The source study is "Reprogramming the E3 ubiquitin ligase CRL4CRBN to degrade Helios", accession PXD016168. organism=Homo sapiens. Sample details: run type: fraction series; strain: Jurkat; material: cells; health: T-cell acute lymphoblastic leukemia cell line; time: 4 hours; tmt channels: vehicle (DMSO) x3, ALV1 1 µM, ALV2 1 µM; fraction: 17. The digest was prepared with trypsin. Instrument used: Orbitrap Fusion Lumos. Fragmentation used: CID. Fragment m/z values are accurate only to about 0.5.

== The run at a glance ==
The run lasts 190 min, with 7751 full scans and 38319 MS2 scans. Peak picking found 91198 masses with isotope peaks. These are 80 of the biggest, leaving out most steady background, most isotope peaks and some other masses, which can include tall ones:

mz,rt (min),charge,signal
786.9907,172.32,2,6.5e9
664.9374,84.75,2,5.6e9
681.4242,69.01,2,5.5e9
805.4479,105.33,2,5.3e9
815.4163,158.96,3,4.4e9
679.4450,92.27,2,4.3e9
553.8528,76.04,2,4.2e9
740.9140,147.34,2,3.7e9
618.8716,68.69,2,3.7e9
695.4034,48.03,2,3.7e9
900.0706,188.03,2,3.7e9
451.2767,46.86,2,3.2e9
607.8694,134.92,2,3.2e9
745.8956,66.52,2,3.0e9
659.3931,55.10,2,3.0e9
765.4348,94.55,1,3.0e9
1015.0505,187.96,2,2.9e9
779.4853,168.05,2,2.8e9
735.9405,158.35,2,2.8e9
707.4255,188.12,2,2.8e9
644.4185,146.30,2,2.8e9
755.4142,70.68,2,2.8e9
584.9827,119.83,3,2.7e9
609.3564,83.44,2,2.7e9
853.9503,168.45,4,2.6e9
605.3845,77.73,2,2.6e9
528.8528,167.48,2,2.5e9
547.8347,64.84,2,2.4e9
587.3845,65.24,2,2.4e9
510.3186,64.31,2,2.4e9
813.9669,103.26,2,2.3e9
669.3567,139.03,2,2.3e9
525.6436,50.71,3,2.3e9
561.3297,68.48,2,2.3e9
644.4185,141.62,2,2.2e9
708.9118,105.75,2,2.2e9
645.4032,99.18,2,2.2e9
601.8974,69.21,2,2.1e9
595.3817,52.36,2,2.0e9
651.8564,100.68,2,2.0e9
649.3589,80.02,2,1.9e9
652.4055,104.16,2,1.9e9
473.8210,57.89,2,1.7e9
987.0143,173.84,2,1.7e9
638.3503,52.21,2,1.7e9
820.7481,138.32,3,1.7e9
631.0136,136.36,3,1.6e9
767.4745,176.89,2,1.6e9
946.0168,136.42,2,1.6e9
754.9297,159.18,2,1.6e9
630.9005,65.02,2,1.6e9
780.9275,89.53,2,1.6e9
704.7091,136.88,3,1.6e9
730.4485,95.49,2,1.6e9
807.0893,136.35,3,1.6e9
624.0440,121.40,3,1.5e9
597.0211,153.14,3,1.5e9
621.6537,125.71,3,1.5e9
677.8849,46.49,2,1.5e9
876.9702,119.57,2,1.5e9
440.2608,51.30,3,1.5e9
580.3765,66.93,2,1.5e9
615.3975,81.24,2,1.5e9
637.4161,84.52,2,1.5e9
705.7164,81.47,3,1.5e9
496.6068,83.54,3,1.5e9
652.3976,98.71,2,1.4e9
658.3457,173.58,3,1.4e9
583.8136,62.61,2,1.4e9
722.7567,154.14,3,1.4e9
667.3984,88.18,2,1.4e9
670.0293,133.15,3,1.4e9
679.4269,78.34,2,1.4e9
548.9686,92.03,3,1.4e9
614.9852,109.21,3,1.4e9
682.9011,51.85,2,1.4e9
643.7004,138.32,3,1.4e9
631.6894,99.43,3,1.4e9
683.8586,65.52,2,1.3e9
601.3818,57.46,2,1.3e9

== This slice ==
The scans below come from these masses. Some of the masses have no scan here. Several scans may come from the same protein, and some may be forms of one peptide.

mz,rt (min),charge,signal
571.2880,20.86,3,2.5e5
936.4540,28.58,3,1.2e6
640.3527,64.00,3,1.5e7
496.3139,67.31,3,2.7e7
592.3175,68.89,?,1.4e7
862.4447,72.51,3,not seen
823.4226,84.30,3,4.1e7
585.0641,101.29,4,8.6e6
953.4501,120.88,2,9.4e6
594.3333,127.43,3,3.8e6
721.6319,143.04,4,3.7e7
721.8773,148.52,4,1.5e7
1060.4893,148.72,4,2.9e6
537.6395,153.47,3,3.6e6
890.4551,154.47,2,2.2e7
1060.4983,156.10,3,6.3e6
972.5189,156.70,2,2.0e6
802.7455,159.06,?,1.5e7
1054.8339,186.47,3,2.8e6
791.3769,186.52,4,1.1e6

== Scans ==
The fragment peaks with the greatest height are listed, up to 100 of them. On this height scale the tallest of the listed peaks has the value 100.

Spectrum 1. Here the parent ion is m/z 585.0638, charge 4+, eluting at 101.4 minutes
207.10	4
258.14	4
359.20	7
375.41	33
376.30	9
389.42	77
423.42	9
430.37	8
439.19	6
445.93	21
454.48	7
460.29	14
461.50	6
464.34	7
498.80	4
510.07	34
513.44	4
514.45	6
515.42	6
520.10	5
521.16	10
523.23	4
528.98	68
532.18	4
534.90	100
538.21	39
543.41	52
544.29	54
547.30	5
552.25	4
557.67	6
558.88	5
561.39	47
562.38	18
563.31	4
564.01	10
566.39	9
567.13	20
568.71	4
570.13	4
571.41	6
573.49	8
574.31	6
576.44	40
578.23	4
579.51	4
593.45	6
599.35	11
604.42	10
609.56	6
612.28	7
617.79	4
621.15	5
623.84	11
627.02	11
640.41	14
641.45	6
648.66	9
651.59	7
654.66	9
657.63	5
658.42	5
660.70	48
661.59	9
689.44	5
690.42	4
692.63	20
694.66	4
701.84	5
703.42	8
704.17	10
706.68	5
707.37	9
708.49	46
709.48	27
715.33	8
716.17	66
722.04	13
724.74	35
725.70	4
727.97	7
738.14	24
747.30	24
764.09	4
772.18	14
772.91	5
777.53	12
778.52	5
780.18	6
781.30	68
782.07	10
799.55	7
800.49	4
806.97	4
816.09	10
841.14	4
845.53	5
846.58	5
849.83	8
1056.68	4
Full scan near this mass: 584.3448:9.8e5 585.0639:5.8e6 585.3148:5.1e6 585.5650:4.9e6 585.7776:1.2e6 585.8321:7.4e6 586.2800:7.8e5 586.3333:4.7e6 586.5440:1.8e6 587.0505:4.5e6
Top hit: [TMT6plex]-EALPHLQINC[Carbamidomethyl]SHFTTIAR
Conf.: 99%
Fragment matches:
460.29,y4
561.39,y5
708.49,y6
845.53,y7
423.42,y7^2
724.74,y12^2
781.30,y13^2
521.16,y13^3
849.83,y14^2
599.35,y15^3
430.37,b2
543.41,b3
640.41,b4
777.53,b5
389.42,b5^2
445.93,b6^2
510.07,b7^2
566.39,b8^2
623.84,b9^2
703.42,b10^2
747.30,b11^2
544.29,b12^3
627.02,b14^3
722.04,b17^3
738.14,b11-H2O^2
562.38,y5 isotope
641.45,b4 isotope
709.48,y6 isotope
778.52,b5 isotope

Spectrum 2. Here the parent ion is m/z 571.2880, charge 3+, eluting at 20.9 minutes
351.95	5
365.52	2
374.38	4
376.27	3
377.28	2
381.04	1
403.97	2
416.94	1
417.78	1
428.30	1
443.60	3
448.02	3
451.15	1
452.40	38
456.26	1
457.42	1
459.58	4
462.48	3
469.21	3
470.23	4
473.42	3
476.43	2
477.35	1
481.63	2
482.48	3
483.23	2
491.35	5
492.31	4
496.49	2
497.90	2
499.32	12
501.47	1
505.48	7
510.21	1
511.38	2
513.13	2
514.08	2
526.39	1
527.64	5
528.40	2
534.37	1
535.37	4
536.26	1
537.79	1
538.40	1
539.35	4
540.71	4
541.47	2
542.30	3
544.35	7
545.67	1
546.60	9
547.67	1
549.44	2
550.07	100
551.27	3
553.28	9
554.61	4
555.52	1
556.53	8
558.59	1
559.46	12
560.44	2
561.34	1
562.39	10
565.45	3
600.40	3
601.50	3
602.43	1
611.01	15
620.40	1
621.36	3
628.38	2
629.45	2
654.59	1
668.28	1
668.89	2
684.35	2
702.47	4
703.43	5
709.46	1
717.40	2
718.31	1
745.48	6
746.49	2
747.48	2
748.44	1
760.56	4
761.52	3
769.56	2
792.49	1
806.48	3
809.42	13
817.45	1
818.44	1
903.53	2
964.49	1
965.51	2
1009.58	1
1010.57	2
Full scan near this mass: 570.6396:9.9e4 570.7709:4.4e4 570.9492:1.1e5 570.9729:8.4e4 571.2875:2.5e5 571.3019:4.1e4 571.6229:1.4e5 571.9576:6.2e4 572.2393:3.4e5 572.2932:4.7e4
Top hit: [TMT6plex]-DK[TMT6plex]MMEC[Carbamidomethyl]HFR
Conf.: 90%
Fragment matches:
702.47,b2

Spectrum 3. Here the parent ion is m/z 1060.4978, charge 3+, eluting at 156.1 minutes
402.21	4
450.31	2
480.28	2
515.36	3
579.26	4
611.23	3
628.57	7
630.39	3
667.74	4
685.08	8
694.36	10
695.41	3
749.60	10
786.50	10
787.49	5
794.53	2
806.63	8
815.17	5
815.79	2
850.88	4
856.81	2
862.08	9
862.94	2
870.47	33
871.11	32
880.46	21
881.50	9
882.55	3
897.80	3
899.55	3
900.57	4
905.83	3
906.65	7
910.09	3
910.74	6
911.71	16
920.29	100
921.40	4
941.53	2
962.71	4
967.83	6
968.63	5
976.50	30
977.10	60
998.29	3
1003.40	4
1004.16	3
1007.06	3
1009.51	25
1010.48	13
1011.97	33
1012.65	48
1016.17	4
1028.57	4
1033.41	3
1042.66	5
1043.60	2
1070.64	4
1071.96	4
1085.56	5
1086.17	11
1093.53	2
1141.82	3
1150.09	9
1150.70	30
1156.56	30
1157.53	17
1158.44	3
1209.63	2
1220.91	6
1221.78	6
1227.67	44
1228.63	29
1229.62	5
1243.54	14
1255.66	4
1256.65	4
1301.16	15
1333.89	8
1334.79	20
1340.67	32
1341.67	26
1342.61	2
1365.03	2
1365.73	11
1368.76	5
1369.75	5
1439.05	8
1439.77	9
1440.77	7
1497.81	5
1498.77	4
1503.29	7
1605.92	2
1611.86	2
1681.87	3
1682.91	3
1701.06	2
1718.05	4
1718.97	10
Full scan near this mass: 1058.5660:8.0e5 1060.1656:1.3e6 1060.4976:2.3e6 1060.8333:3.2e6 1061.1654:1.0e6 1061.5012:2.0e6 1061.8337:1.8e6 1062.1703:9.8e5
Top hit: [TMT6plex]-LHAC[Carbamidomethyl]TEEGQLENQVIAFEWDEM[Oxidation]QR as its M+1 isotope
Conf.: 75%
Not ruled out: [TMT6plex]-LHAC[Carbamidomethyl]TEEGQLEN[Deamidated]QVIAFEWDEM[Oxidation]QR [10%]; [TMT6plex]-LHAC[Carbamidomethyl]TEEGQ[Deamidated]LENQVIAFEWDEM[Oxidation]QR [5%]; [TMT6plex]-LHAC[Carbamidomethyl]TEEGQLENQ[Deamidated]VIAFEWDEM[Oxidation]QR [5%]
Fragment matches for the leading candidate:
450.31,y3
579.26,y4
694.36,y5
880.46,y6
1009.51,y7
1156.56,y8
1227.67,y9
1340.67,y10
1439.77,y11
1681.87,y13
962.71,y15^2
941.53,b6
1070.64,b7
1255.66,b9
1368.76,b10
1497.81,b11
749.60,b11^2
1611.86,b12
806.63,b12^2
870.47,b13^2
920.29,b14^2
976.50,b15^2
1011.97,b16^2
1150.09,b18^2
1243.54,b19^2
1209.63,y9-H2O
794.53,b5-H2O
695.41,y5 isotope
881.50,y6 isotope
1010.48,y7 isotope
1157.53,y8 isotope
1228.63,y9 isotope
1256.65,b9 isotope
1341.67,y10 isotope
1369.75,b10 isotope
1440.77,y11 isotope
1498.77,b11 isotope
1682.91,y13 isotope

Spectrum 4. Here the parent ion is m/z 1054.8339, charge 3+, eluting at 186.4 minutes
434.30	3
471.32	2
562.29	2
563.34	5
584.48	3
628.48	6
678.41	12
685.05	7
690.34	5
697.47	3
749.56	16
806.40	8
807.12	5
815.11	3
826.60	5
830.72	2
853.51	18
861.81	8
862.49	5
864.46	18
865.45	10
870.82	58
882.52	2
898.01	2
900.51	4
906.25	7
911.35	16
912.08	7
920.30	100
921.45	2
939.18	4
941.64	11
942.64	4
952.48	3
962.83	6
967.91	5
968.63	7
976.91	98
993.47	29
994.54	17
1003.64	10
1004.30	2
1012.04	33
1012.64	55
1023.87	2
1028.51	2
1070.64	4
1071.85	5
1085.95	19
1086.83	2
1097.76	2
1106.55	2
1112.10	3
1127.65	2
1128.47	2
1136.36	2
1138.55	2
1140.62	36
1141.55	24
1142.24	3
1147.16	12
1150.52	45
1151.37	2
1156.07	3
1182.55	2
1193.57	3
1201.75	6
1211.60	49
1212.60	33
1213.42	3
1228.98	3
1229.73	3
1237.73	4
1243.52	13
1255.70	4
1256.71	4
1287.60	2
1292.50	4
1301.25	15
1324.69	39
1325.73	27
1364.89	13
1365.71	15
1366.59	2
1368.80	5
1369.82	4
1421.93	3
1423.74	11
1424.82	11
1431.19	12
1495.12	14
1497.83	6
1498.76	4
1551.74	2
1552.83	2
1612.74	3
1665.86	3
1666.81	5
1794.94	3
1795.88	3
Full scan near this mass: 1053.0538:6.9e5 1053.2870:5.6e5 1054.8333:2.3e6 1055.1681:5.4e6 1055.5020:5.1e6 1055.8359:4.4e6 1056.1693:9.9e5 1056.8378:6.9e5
Top hit: [TMT6plex]-LHAC[Carbamidomethyl]TEEGQLENQVIAFEWDEMQR
Conf.: 99%
Fragment matches:
434.30,y3
563.34,y4
678.41,y5
864.46,y6
993.47,y7
1140.62,y8
1211.60,y9
1324.69,y10
1423.74,y11
1551.74,y12
1665.86,y13
1794.94,y14
941.64,b6
1070.64,b7
1127.65,b8
1255.70,b9
628.48,b9^2
1368.80,b10
685.05,b10^2
1497.83,b11
749.56,b11^2
806.40,b12^2
870.82,b13^2
920.30,b14^2
976.91,b15^2
1012.04,b16^2
1085.95,b17^2
1150.52,b18^2
1243.52,b19^2
1495.12,b23^2
1193.57,y9-H2O
1237.73,b9-H2O
911.35,b14-H2O^2 or b14-NH3^2
865.45,y6 isotope
942.64,b6 isotope
994.54,y7 isotope
1128.47,b8 isotope
1141.55,y8 isotope
1212.60,y9 isotope
1325.73,y10 isotope
1369.82,b10 isotope
1424.82,y11 isotope
1498.76,b11 isotope
1552.83,y12 isotope
1795.88,y14 isotope

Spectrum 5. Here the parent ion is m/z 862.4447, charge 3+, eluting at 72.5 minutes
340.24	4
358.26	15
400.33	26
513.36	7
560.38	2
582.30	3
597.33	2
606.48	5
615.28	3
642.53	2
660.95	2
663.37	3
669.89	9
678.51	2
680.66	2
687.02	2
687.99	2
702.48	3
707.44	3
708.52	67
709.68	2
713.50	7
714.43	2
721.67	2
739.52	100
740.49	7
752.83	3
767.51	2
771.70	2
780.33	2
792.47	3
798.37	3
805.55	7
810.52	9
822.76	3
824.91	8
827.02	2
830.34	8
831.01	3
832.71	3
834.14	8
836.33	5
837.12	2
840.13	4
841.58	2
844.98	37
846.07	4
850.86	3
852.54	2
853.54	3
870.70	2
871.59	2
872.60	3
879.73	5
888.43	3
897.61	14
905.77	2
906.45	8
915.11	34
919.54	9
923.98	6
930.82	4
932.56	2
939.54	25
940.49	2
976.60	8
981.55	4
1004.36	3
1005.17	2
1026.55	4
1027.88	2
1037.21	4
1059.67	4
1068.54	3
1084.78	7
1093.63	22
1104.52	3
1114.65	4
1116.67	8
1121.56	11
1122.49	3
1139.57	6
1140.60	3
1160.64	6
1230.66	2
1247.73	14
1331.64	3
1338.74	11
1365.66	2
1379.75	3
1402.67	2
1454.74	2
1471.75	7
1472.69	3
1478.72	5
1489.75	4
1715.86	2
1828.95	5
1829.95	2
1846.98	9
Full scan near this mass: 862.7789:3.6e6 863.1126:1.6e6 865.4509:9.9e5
Top hit: [TMT6plex]-QPPGVPNGPSSPTNESAPELPQR
Conf.: 99%
Fragment matches:
400.33,y3
513.36,y4
739.52,y6
810.52,y7
897.61,y8
1026.55,y9
1338.74,y12
669.89,y12^2
713.50,y13^2
834.14,y16^2
939.54,y18^2
1114.65,y22^2
358.26,b1
708.52,b5
919.54,b7
976.60,b8
1160.64,b10
1247.73,b11
844.98,b15^2
1846.98,b17
923.98,b17^2
1037.21,b19^2
1093.63,b20^2
792.47,y7-H2O
660.95,y12-H2O^2
824.91,y16-H2O^2
1230.66,b11-NH3
1828.95,b17-H2O
915.11,b17-H2O^2
709.68,b5 isotope
740.49,y6 isotope

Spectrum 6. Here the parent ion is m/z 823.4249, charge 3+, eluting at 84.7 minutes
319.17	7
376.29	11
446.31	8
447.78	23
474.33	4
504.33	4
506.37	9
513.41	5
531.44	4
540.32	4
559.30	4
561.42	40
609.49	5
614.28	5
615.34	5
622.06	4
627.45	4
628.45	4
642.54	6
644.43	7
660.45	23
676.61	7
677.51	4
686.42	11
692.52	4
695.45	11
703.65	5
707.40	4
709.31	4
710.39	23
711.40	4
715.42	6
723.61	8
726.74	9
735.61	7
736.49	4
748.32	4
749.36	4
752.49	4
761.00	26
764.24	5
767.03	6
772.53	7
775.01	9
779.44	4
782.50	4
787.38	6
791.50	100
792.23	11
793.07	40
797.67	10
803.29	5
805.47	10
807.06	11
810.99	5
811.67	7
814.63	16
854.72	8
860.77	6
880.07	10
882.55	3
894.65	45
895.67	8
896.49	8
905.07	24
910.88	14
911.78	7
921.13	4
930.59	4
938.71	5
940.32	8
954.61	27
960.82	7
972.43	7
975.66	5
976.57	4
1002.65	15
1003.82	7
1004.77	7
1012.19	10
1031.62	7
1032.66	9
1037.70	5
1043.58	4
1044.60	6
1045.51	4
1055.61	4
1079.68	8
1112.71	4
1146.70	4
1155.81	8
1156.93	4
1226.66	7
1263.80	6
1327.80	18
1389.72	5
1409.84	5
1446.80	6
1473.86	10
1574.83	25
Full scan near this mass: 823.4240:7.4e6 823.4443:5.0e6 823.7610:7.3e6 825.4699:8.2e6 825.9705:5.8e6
Top hit: [TMT6plex]-TDYTPFTGNYGQPHVGQK[TMT6plex]
Conf.: 99%
Fragment matches:
376.29,y1
504.33,y2
561.42,y3
660.45,y4
797.67,y5
894.65,y6
447.78,y6^2
1079.68,y8
622.06,y9^2
880.07,y14^2
930.59,y15^2
1012.19,y16^2
446.31,b2
609.49,b3
710.39,b4
1055.61,b7
1112.71,b8
1226.66,b9
1389.72,b10
695.45,b10^2
1446.80,b11
1574.83,b12
905.07,b14^2
686.42,b10-H2O^2
954.61,b6 or b15^2
711.40,b4 isotope
895.67,y6 isotope

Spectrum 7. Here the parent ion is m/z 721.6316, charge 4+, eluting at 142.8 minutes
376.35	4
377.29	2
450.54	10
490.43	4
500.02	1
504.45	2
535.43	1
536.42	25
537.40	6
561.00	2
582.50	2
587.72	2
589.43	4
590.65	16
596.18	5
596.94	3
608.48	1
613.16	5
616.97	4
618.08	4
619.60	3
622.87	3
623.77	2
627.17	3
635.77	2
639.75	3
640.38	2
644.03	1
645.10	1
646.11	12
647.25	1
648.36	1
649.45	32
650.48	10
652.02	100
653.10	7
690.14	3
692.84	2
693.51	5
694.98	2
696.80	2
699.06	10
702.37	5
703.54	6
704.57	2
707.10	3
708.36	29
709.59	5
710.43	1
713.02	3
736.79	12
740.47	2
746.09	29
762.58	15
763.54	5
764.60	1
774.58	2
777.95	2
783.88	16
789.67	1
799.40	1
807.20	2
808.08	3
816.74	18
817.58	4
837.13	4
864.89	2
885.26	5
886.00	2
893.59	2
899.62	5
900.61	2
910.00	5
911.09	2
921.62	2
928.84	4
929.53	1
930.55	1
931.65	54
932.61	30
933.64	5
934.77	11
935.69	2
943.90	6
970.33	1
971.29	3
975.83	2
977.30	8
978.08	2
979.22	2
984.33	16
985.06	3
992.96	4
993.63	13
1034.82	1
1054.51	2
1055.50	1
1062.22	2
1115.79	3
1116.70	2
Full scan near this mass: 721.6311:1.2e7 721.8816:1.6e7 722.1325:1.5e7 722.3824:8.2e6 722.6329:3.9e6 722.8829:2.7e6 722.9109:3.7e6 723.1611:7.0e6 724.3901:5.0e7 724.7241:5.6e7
Top hit: [TMT6plex]-FLVNLDPSHC[Carbamidomethyl]SNNGTVHLIC[Carbamidomethyl]K[TMT6plex]
Conf.: 99%
Fragment matches:
376.35,y1
536.42,y2
649.45,y3
762.58,y4
899.62,y5
450.54,y5^2
736.79,y11^2
590.65,y13^3
652.02,y15^3
490.43,b2
589.43,b3
703.54,b4
931.65,b6
1115.79,b8
707.10,b10^2
708.36,b17^3
746.09,b18^3
783.88,b19^3
934.77,b15-H2O^2
984.33,b16-H2O^2
816.74,y12^2 or b5
537.40,y2 isotope
650.48,y3 isotope
704.57,b4 isotope
763.54,y4 isotope
900.61,y5 isotope
932.61,b6 isotope
1116.70,b8 isotope

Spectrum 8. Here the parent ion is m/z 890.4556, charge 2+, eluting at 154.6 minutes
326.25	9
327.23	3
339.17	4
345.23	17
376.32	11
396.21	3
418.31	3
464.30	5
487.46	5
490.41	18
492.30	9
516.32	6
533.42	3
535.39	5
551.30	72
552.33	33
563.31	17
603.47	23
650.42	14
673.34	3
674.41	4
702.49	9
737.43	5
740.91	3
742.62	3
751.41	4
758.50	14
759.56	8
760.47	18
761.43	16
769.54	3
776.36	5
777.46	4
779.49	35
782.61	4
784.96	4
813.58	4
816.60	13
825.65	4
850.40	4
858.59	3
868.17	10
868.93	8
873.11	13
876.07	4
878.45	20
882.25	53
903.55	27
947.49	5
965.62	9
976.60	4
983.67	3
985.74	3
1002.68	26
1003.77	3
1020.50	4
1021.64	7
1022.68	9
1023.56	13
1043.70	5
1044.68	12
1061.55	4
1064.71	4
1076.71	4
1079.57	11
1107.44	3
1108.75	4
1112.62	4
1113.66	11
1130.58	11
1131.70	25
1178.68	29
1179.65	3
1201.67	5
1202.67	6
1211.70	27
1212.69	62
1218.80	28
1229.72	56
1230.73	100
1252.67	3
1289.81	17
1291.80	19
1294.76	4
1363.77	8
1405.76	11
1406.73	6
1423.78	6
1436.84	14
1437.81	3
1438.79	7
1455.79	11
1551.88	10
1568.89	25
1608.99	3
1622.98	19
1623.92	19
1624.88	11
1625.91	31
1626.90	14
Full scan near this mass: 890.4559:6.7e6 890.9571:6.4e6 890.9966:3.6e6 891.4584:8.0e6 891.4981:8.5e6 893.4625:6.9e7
Top hit: [TMT6plex]-QEWSPWSVPQIGH
Conf.: 99%
Fragment matches:
326.25,y3
551.30,y5
650.42,y6
737.43,y7
1020.50,y9
487.46,b2
673.34,b3
760.47,b4
1043.70,b6
1130.58,b7
1229.72,b8
533.42,y5-H2O
1405.76,y12-NH3
742.62,b4-H2O
1112.62,b7-H2O
1113.66,b7-NH3
1211.70,b8-H2O
1212.69,b8-NH3
1436.84,b10-H2O
1201.67,a8
552.33,y5 isotope
1406.73,y12-NH3 isotope

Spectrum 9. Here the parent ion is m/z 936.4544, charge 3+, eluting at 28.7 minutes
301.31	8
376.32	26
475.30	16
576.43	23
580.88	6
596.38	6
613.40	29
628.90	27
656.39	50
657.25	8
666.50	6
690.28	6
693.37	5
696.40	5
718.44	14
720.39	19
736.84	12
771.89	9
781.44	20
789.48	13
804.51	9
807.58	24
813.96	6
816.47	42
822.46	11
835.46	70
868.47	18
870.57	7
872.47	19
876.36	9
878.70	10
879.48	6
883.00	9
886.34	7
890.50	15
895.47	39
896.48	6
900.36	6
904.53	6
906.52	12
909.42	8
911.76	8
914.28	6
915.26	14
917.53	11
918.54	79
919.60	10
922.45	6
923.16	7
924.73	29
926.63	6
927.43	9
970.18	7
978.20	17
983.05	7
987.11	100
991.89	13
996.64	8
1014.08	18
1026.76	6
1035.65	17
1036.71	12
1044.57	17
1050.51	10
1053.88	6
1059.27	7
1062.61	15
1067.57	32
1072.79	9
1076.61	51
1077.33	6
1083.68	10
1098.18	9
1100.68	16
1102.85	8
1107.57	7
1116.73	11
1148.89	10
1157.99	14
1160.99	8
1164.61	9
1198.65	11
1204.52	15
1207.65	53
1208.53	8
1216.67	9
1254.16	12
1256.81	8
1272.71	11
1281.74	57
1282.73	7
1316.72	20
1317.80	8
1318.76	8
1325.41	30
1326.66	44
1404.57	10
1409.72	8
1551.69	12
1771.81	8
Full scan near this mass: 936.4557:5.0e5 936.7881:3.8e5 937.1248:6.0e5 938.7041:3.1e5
Top hit: [TMT6plex]-GIC[Carbamidomethyl]C[Carbamidomethyl]DSQNNGSEGVSK[TMT6plex]PPSEAR
Conf.: 99%
Fragment matches:
656.39,y6
1100.68,y8
1256.81,y10
628.90,y10^2
693.37,y11^2
736.84,y12^2
822.46,y14^2
987.11,y17^2
1044.57,y18^2
1204.52,y20^2
720.39,b4
835.46,b5
922.45,b6
1050.51,b7
1164.61,b8
1551.69,b12
1076.61,b16^2
1281.74,b20^2
996.64,y7-NH3
1083.68,y8-NH3
870.57,y15-H2O^2
978.20,y17-H2O^2
904.53,b6-H2O
1067.57,b16-H2O^2
1272.71,b20-H2O^2
657.25,y6 isotope

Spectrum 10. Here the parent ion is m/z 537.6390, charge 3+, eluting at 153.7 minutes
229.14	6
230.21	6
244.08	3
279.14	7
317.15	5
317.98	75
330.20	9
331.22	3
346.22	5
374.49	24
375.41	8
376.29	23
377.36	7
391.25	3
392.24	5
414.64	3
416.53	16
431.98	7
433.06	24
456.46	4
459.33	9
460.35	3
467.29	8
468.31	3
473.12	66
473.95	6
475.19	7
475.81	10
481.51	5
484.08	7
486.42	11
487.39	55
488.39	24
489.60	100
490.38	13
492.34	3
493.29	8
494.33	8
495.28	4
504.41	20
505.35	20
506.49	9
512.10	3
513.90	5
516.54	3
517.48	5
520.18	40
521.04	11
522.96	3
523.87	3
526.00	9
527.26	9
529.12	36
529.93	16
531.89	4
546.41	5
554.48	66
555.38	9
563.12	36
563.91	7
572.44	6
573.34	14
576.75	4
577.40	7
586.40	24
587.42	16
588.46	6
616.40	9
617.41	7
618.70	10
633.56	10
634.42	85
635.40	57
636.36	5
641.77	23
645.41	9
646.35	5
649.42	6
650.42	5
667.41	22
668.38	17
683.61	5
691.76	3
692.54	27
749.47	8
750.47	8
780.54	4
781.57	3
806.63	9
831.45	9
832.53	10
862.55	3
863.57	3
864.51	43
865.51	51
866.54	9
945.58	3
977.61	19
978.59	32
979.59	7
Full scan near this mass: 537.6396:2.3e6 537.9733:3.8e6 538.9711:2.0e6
Top hit: [TMT6plex]-WAFIDMLEK[TMT6plex]
Conf.: 99%
Fragment matches:
376.29,y1
505.35,y2
749.47,y4
864.51,y5
433.06,y5^2
977.61,y6
489.60,y6^2
563.12,y7^2
487.39,b2
634.42,b3
374.49,b4^2
862.55,b5
618.70,b8^2
616.40,b3-H2O
459.33,a2
377.36,y1 isotope
488.39,b2 isotope
506.49,y2 isotope

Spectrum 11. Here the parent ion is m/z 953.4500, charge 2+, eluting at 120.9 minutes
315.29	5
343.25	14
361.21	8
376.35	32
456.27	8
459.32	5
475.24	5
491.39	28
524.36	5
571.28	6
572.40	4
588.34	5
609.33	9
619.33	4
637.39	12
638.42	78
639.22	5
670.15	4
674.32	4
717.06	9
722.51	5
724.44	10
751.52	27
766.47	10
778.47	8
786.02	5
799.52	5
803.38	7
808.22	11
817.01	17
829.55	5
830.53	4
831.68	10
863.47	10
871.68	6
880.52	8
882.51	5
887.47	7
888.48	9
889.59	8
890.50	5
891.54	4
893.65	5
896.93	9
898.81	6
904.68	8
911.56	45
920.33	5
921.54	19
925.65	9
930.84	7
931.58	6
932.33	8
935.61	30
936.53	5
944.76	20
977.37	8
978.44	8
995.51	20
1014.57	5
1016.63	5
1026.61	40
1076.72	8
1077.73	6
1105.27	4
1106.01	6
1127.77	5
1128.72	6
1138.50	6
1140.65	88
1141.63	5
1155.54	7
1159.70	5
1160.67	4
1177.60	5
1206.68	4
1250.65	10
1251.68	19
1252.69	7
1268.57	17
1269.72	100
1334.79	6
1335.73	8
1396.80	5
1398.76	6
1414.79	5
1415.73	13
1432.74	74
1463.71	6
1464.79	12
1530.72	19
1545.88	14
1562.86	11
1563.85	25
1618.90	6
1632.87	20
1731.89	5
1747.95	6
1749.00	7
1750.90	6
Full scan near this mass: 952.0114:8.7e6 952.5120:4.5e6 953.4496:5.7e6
Top hit: LC[Carbamidomethyl]SLYENDC[Carbamidomethyl]IFDK[TMT6plex]
Conf.: 99%
Fragment matches:
376.35,y1
491.39,y2
638.42,y3
751.52,y4
911.56,y5
1026.61,y6
1140.65,y7
1269.72,y8
1432.74,y9
717.06,y9^2
1545.88,y10
1632.87,y11
817.01,y11^2
896.93,y12^2
361.21,b3
637.39,b5
766.47,b6
880.52,b7
995.51,b8
1155.54,b9
1268.57,b10
1415.73,b11
1530.72,b12
893.65,y5-H2O
1414.79,y9-H2O
808.22,y11-H2O^2
343.25,b3-H2O
456.27,b4-H2O
619.33,b5-H2O
863.47,b7-NH3
978.44,b8-NH3
1138.50,b9-NH3
1250.65,b10-H2O
609.33,a5
1251.68,y8-H2O or b10-NH3
944.76,precursor-H2O^2
639.22,y3 isotope
1141.63,y7 isotope

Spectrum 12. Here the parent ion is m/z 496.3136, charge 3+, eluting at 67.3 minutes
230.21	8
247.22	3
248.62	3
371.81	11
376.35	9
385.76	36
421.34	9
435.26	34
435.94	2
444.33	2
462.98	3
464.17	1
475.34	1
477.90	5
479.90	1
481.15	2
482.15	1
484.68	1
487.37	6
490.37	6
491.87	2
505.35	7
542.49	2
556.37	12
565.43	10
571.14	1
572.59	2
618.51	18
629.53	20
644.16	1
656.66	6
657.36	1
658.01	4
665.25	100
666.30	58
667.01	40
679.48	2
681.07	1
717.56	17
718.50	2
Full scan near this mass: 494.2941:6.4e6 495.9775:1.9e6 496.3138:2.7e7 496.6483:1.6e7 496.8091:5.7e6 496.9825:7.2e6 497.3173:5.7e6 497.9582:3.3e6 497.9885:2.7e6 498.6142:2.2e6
Top hit: [TMT6plex]-LAVADAVIEK[TMT6plex]
Conf.: 99%
Fragment matches:
376.35,y1
505.35,y2
618.51,y3
717.56,y4
385.76,b6^2
435.26,b7^2
491.87,b8^2
556.37,b9^2
487.37,y2-H2O
718.50,y4 isotope

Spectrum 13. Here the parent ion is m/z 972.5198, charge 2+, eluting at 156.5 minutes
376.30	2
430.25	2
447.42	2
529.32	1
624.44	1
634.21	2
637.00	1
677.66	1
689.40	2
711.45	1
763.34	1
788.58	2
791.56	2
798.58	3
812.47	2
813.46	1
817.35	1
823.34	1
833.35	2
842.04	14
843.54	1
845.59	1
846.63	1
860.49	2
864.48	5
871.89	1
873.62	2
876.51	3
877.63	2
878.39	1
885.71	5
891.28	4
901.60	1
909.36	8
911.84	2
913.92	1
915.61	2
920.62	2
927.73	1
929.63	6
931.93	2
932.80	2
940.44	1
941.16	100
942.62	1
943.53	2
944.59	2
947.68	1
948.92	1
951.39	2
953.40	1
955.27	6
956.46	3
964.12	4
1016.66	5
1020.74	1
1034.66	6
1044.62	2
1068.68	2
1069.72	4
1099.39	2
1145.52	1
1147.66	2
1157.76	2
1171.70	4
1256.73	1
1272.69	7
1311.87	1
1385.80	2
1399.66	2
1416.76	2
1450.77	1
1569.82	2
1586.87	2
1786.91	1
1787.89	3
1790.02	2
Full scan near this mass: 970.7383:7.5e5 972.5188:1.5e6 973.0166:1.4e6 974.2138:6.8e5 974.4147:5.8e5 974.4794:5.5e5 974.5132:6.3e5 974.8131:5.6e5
Top hit: [TMT6plex]-GAM[Oxidation]ELEPELLLQEAR
Conf.: 90%
Fragment matches:
1068.68,y9
876.51,b6
877.63,b6 isotope

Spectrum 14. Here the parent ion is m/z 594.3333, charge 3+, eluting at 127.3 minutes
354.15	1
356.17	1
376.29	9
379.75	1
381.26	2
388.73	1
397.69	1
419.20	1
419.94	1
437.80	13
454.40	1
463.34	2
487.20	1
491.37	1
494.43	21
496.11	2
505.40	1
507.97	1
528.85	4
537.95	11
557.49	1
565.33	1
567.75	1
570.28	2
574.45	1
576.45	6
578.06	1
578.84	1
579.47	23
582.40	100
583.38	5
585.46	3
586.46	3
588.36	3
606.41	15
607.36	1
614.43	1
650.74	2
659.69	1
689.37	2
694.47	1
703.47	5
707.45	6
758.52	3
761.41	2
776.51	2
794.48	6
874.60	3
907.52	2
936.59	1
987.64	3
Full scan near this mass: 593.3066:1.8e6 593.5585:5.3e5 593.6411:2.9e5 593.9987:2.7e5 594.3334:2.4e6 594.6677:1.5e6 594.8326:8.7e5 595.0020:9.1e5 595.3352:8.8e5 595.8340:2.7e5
Top hit: [TMT6plex]-NAAQFLLSTN[Deamidated]DK[TMT6plex]
Conf.: 98%
Fragment matches:
376.29,y1
606.41,y3
707.45,y4
794.48,y5
761.41,b5
874.60,b6
437.80,b6^2
987.64,b7
494.43,b7^2
537.95,b8^2
703.47,b11^2
776.51,y5-H2O
528.85,b8-H2O^2
579.47,b9-H2O^2
607.36,y3 isotope

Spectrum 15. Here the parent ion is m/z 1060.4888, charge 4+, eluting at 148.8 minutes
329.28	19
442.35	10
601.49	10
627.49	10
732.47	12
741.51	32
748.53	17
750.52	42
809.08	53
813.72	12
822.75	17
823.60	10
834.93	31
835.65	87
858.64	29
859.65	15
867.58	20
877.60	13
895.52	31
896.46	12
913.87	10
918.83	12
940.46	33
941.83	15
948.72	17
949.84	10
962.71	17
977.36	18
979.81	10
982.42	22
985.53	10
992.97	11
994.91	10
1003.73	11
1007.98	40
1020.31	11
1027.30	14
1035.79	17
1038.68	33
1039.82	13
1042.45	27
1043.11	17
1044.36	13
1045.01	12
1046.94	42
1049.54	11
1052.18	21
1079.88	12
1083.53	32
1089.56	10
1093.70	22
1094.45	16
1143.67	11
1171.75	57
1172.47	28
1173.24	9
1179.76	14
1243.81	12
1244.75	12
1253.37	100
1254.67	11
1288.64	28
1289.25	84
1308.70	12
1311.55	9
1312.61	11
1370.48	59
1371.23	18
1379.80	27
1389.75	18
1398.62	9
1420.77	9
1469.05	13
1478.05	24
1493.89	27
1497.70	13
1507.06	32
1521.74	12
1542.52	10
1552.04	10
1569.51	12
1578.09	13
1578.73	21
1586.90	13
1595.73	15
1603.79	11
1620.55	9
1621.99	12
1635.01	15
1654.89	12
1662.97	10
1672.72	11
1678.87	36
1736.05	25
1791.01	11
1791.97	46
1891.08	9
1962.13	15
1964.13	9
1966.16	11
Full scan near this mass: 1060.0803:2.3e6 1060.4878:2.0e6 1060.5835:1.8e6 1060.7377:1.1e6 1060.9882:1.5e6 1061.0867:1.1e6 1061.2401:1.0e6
Top hit: [TMT6plex]-GAPPPGEPGLSHSGSEQPEQTGLLMGGASGGARGGSGGFGDEC[Carbamidomethyl]
Conf.: 15%
Not ruled out: [TMT6plex]-SC[Carbamidomethyl]SC[Carbamidomethyl]C[Carbamidomethyl]LC[Carbamidomethyl]PARPRFAPGVTIEED[Dehydrated]NC[Carbamidomethyl]C[Carbamidomethyl]GC[Carbamidomethyl]NAIAIRR [10%]; [TMT6plex]-S[Dehydrated]C[Carbamidomethyl]SC[Carbamidomethyl]C[Carbamidomethyl]LC[Carbamidomethyl]PARPRFAPGVTIEEDNC[Carbamidomethyl]C[Carbamidomethyl]GC[Carbamidomethyl]NAIAIRR [5%]; [TMT6plex]-SC[Carbamidomethyl]SC[Carbamidomethyl]C[Carbamidomethyl]LC[Carbamidomethyl]PARPRFAPGVT[Dehydrated]IEEDNC[Carbamidomethyl]C[Carbamidomethyl]GC[Carbamidomethyl]NAIAIRR [5%]; none of these [65%]
Fragment matches for the leading candidate:
627.49,y5
741.51,y7
1370.48,y15
985.53,y22^2
1569.51,y33^2
1046.94,y33^3
835.65,b7
1371.23,b26^2
1507.06,b30^2
1171.75,b11-H2O

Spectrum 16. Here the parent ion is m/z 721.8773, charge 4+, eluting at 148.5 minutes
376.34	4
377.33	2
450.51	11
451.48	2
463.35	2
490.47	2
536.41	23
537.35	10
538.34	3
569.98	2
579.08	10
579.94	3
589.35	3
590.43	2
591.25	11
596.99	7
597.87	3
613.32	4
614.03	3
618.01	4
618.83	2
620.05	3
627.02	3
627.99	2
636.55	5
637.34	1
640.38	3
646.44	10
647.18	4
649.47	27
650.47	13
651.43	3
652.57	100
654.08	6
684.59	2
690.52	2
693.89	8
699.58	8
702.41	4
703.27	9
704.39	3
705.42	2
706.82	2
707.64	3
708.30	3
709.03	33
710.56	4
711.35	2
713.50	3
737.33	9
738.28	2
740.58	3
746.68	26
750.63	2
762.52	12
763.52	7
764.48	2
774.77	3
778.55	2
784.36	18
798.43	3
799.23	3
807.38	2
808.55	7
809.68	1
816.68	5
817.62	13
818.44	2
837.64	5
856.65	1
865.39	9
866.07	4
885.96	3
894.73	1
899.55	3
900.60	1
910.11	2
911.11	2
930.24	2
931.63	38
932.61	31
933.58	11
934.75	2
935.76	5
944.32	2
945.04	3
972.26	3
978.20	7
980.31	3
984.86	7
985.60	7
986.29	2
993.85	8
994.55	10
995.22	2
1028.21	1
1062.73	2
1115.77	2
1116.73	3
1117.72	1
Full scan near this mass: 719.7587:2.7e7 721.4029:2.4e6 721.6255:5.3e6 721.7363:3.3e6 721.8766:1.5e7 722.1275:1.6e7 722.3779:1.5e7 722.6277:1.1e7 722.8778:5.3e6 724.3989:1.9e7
Relative to scan 7, the neutral mass is about 0.98 Da heavier. Recurring here: scan 7's b6, b8, y1, y2, y3, y4, y5 and y5^2.
Top hit: [TMT6plex]-FLVNLDPSHC[Carbamidomethyl]SNN[Deamidated]GTVHLIC[Carbamidomethyl]K[TMT6plex]
Conf.: 90%
Fragment matches:
376.34,y1
536.41,y2
649.47,y3
762.52,y4
899.55,y5
450.51,y5^2
579.08,y8^2
737.33,y11^2
490.47,b2
816.68,b5
931.63,b6
1115.77,b8
865.39,b13^2
993.85,b16^2
537.35,y2 isotope
650.47,y3 isotope
763.52,y4 isotope
900.60,y5 isotope

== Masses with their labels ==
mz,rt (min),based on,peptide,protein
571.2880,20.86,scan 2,[TMT6plex]-DK[TMT6plex]MMEC[Carbamidomethyl]HFR,TRMU
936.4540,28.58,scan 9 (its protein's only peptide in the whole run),[TMT6plex]-GIC[Carbamidomethyl]C[Carbamidomethyl]DSQNNGSEGVSK[TMT6plex]PPSEAR,ZZZ3 (rests on one peptide)
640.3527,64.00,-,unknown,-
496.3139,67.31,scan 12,[TMT6plex]-LAVADAVIEK[TMT6plex],WARS2
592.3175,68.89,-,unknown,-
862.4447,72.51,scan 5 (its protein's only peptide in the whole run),[TMT6plex]-QPPGVPNGPSSPTNESAPELPQR,WIPF2 (rests on one peptide)
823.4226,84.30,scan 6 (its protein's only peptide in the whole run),[TMT6plex]-TDYTPFTGNYGQPHVGQK[TMT6plex],BACH2 (rests on one peptide)
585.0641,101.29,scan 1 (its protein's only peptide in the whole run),[TMT6plex]-EALPHLQINC[Carbamidomethyl]SHFTTIAR,SKP2 (rests on one peptide)
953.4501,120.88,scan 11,LC[Carbamidomethyl]SLYENDC[Carbamidomethyl]IFDK[TMT6plex],PPP2R2A (or a close relative)
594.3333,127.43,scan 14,[TMT6plex]-NAAQFLLSTN[Deamidated]DK[TMT6plex],PPP2R2A
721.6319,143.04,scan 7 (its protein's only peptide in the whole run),[TMT6plex]-FLVNLDPSHC[Carbamidomethyl]SNNGTVHLIC[Carbamidomethyl]K[TMT6plex],MED15 (rests on one peptide)
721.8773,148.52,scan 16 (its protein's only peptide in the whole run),[TMT6plex]-FLVNLDPSHC[Carbamidomethyl]SNN[Deamidated]GTVHLIC[Carbamidomethyl]K[TMT6plex],MED15 (rests on one peptide)
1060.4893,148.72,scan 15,[TMT6plex]-GAPPPGEPGLSHSGSEQPEQTGLLMGGASGGARGGSGGFGDEC[Carbamidomethyl] (only a guess),-
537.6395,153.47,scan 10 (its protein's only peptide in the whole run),[TMT6plex]-WAFIDMLEK[TMT6plex],PHEX (rests on one peptide)
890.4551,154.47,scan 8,[TMT6plex]-QEWSPWSVPQIGH,CRLF3
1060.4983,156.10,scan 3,[TMT6plex]-LHAC[Carbamidomethyl]TEEGQLENQVIAFEWDEM[Oxidation]QR as its M+1 isotope (uncertain),SNX27
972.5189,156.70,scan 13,[TMT6plex]-GAM[Oxidation]ELEPELLLQEAR,CRLF3
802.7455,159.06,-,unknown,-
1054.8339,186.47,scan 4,[TMT6plex]-LHAC[Carbamidomethyl]TEEGQLENQVIAFEWDEMQR,SNX27
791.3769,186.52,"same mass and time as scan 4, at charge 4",[TMT6plex]-LHAC[Carbamidomethyl]TEEGQLENQVIAFEWDEMQR,SNX27

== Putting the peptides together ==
- Scans 8 and 13: 2 peptides of Cytokine receptor-like factor 3 (CRLF3, Q8IUI8). These scans cover residues 3-17 and 257-269 of its 442 residues.
- Scans 11 and 14: 2 peptides of Serine/threonine-protein phosphatase 2A 55 kDa regulatory subunit B alpha isoform (PPP2R2A, P63151). These scans cover residues 106-117 and 333-345 of its 447 residues. 1 of the peptides could also come from a close relative.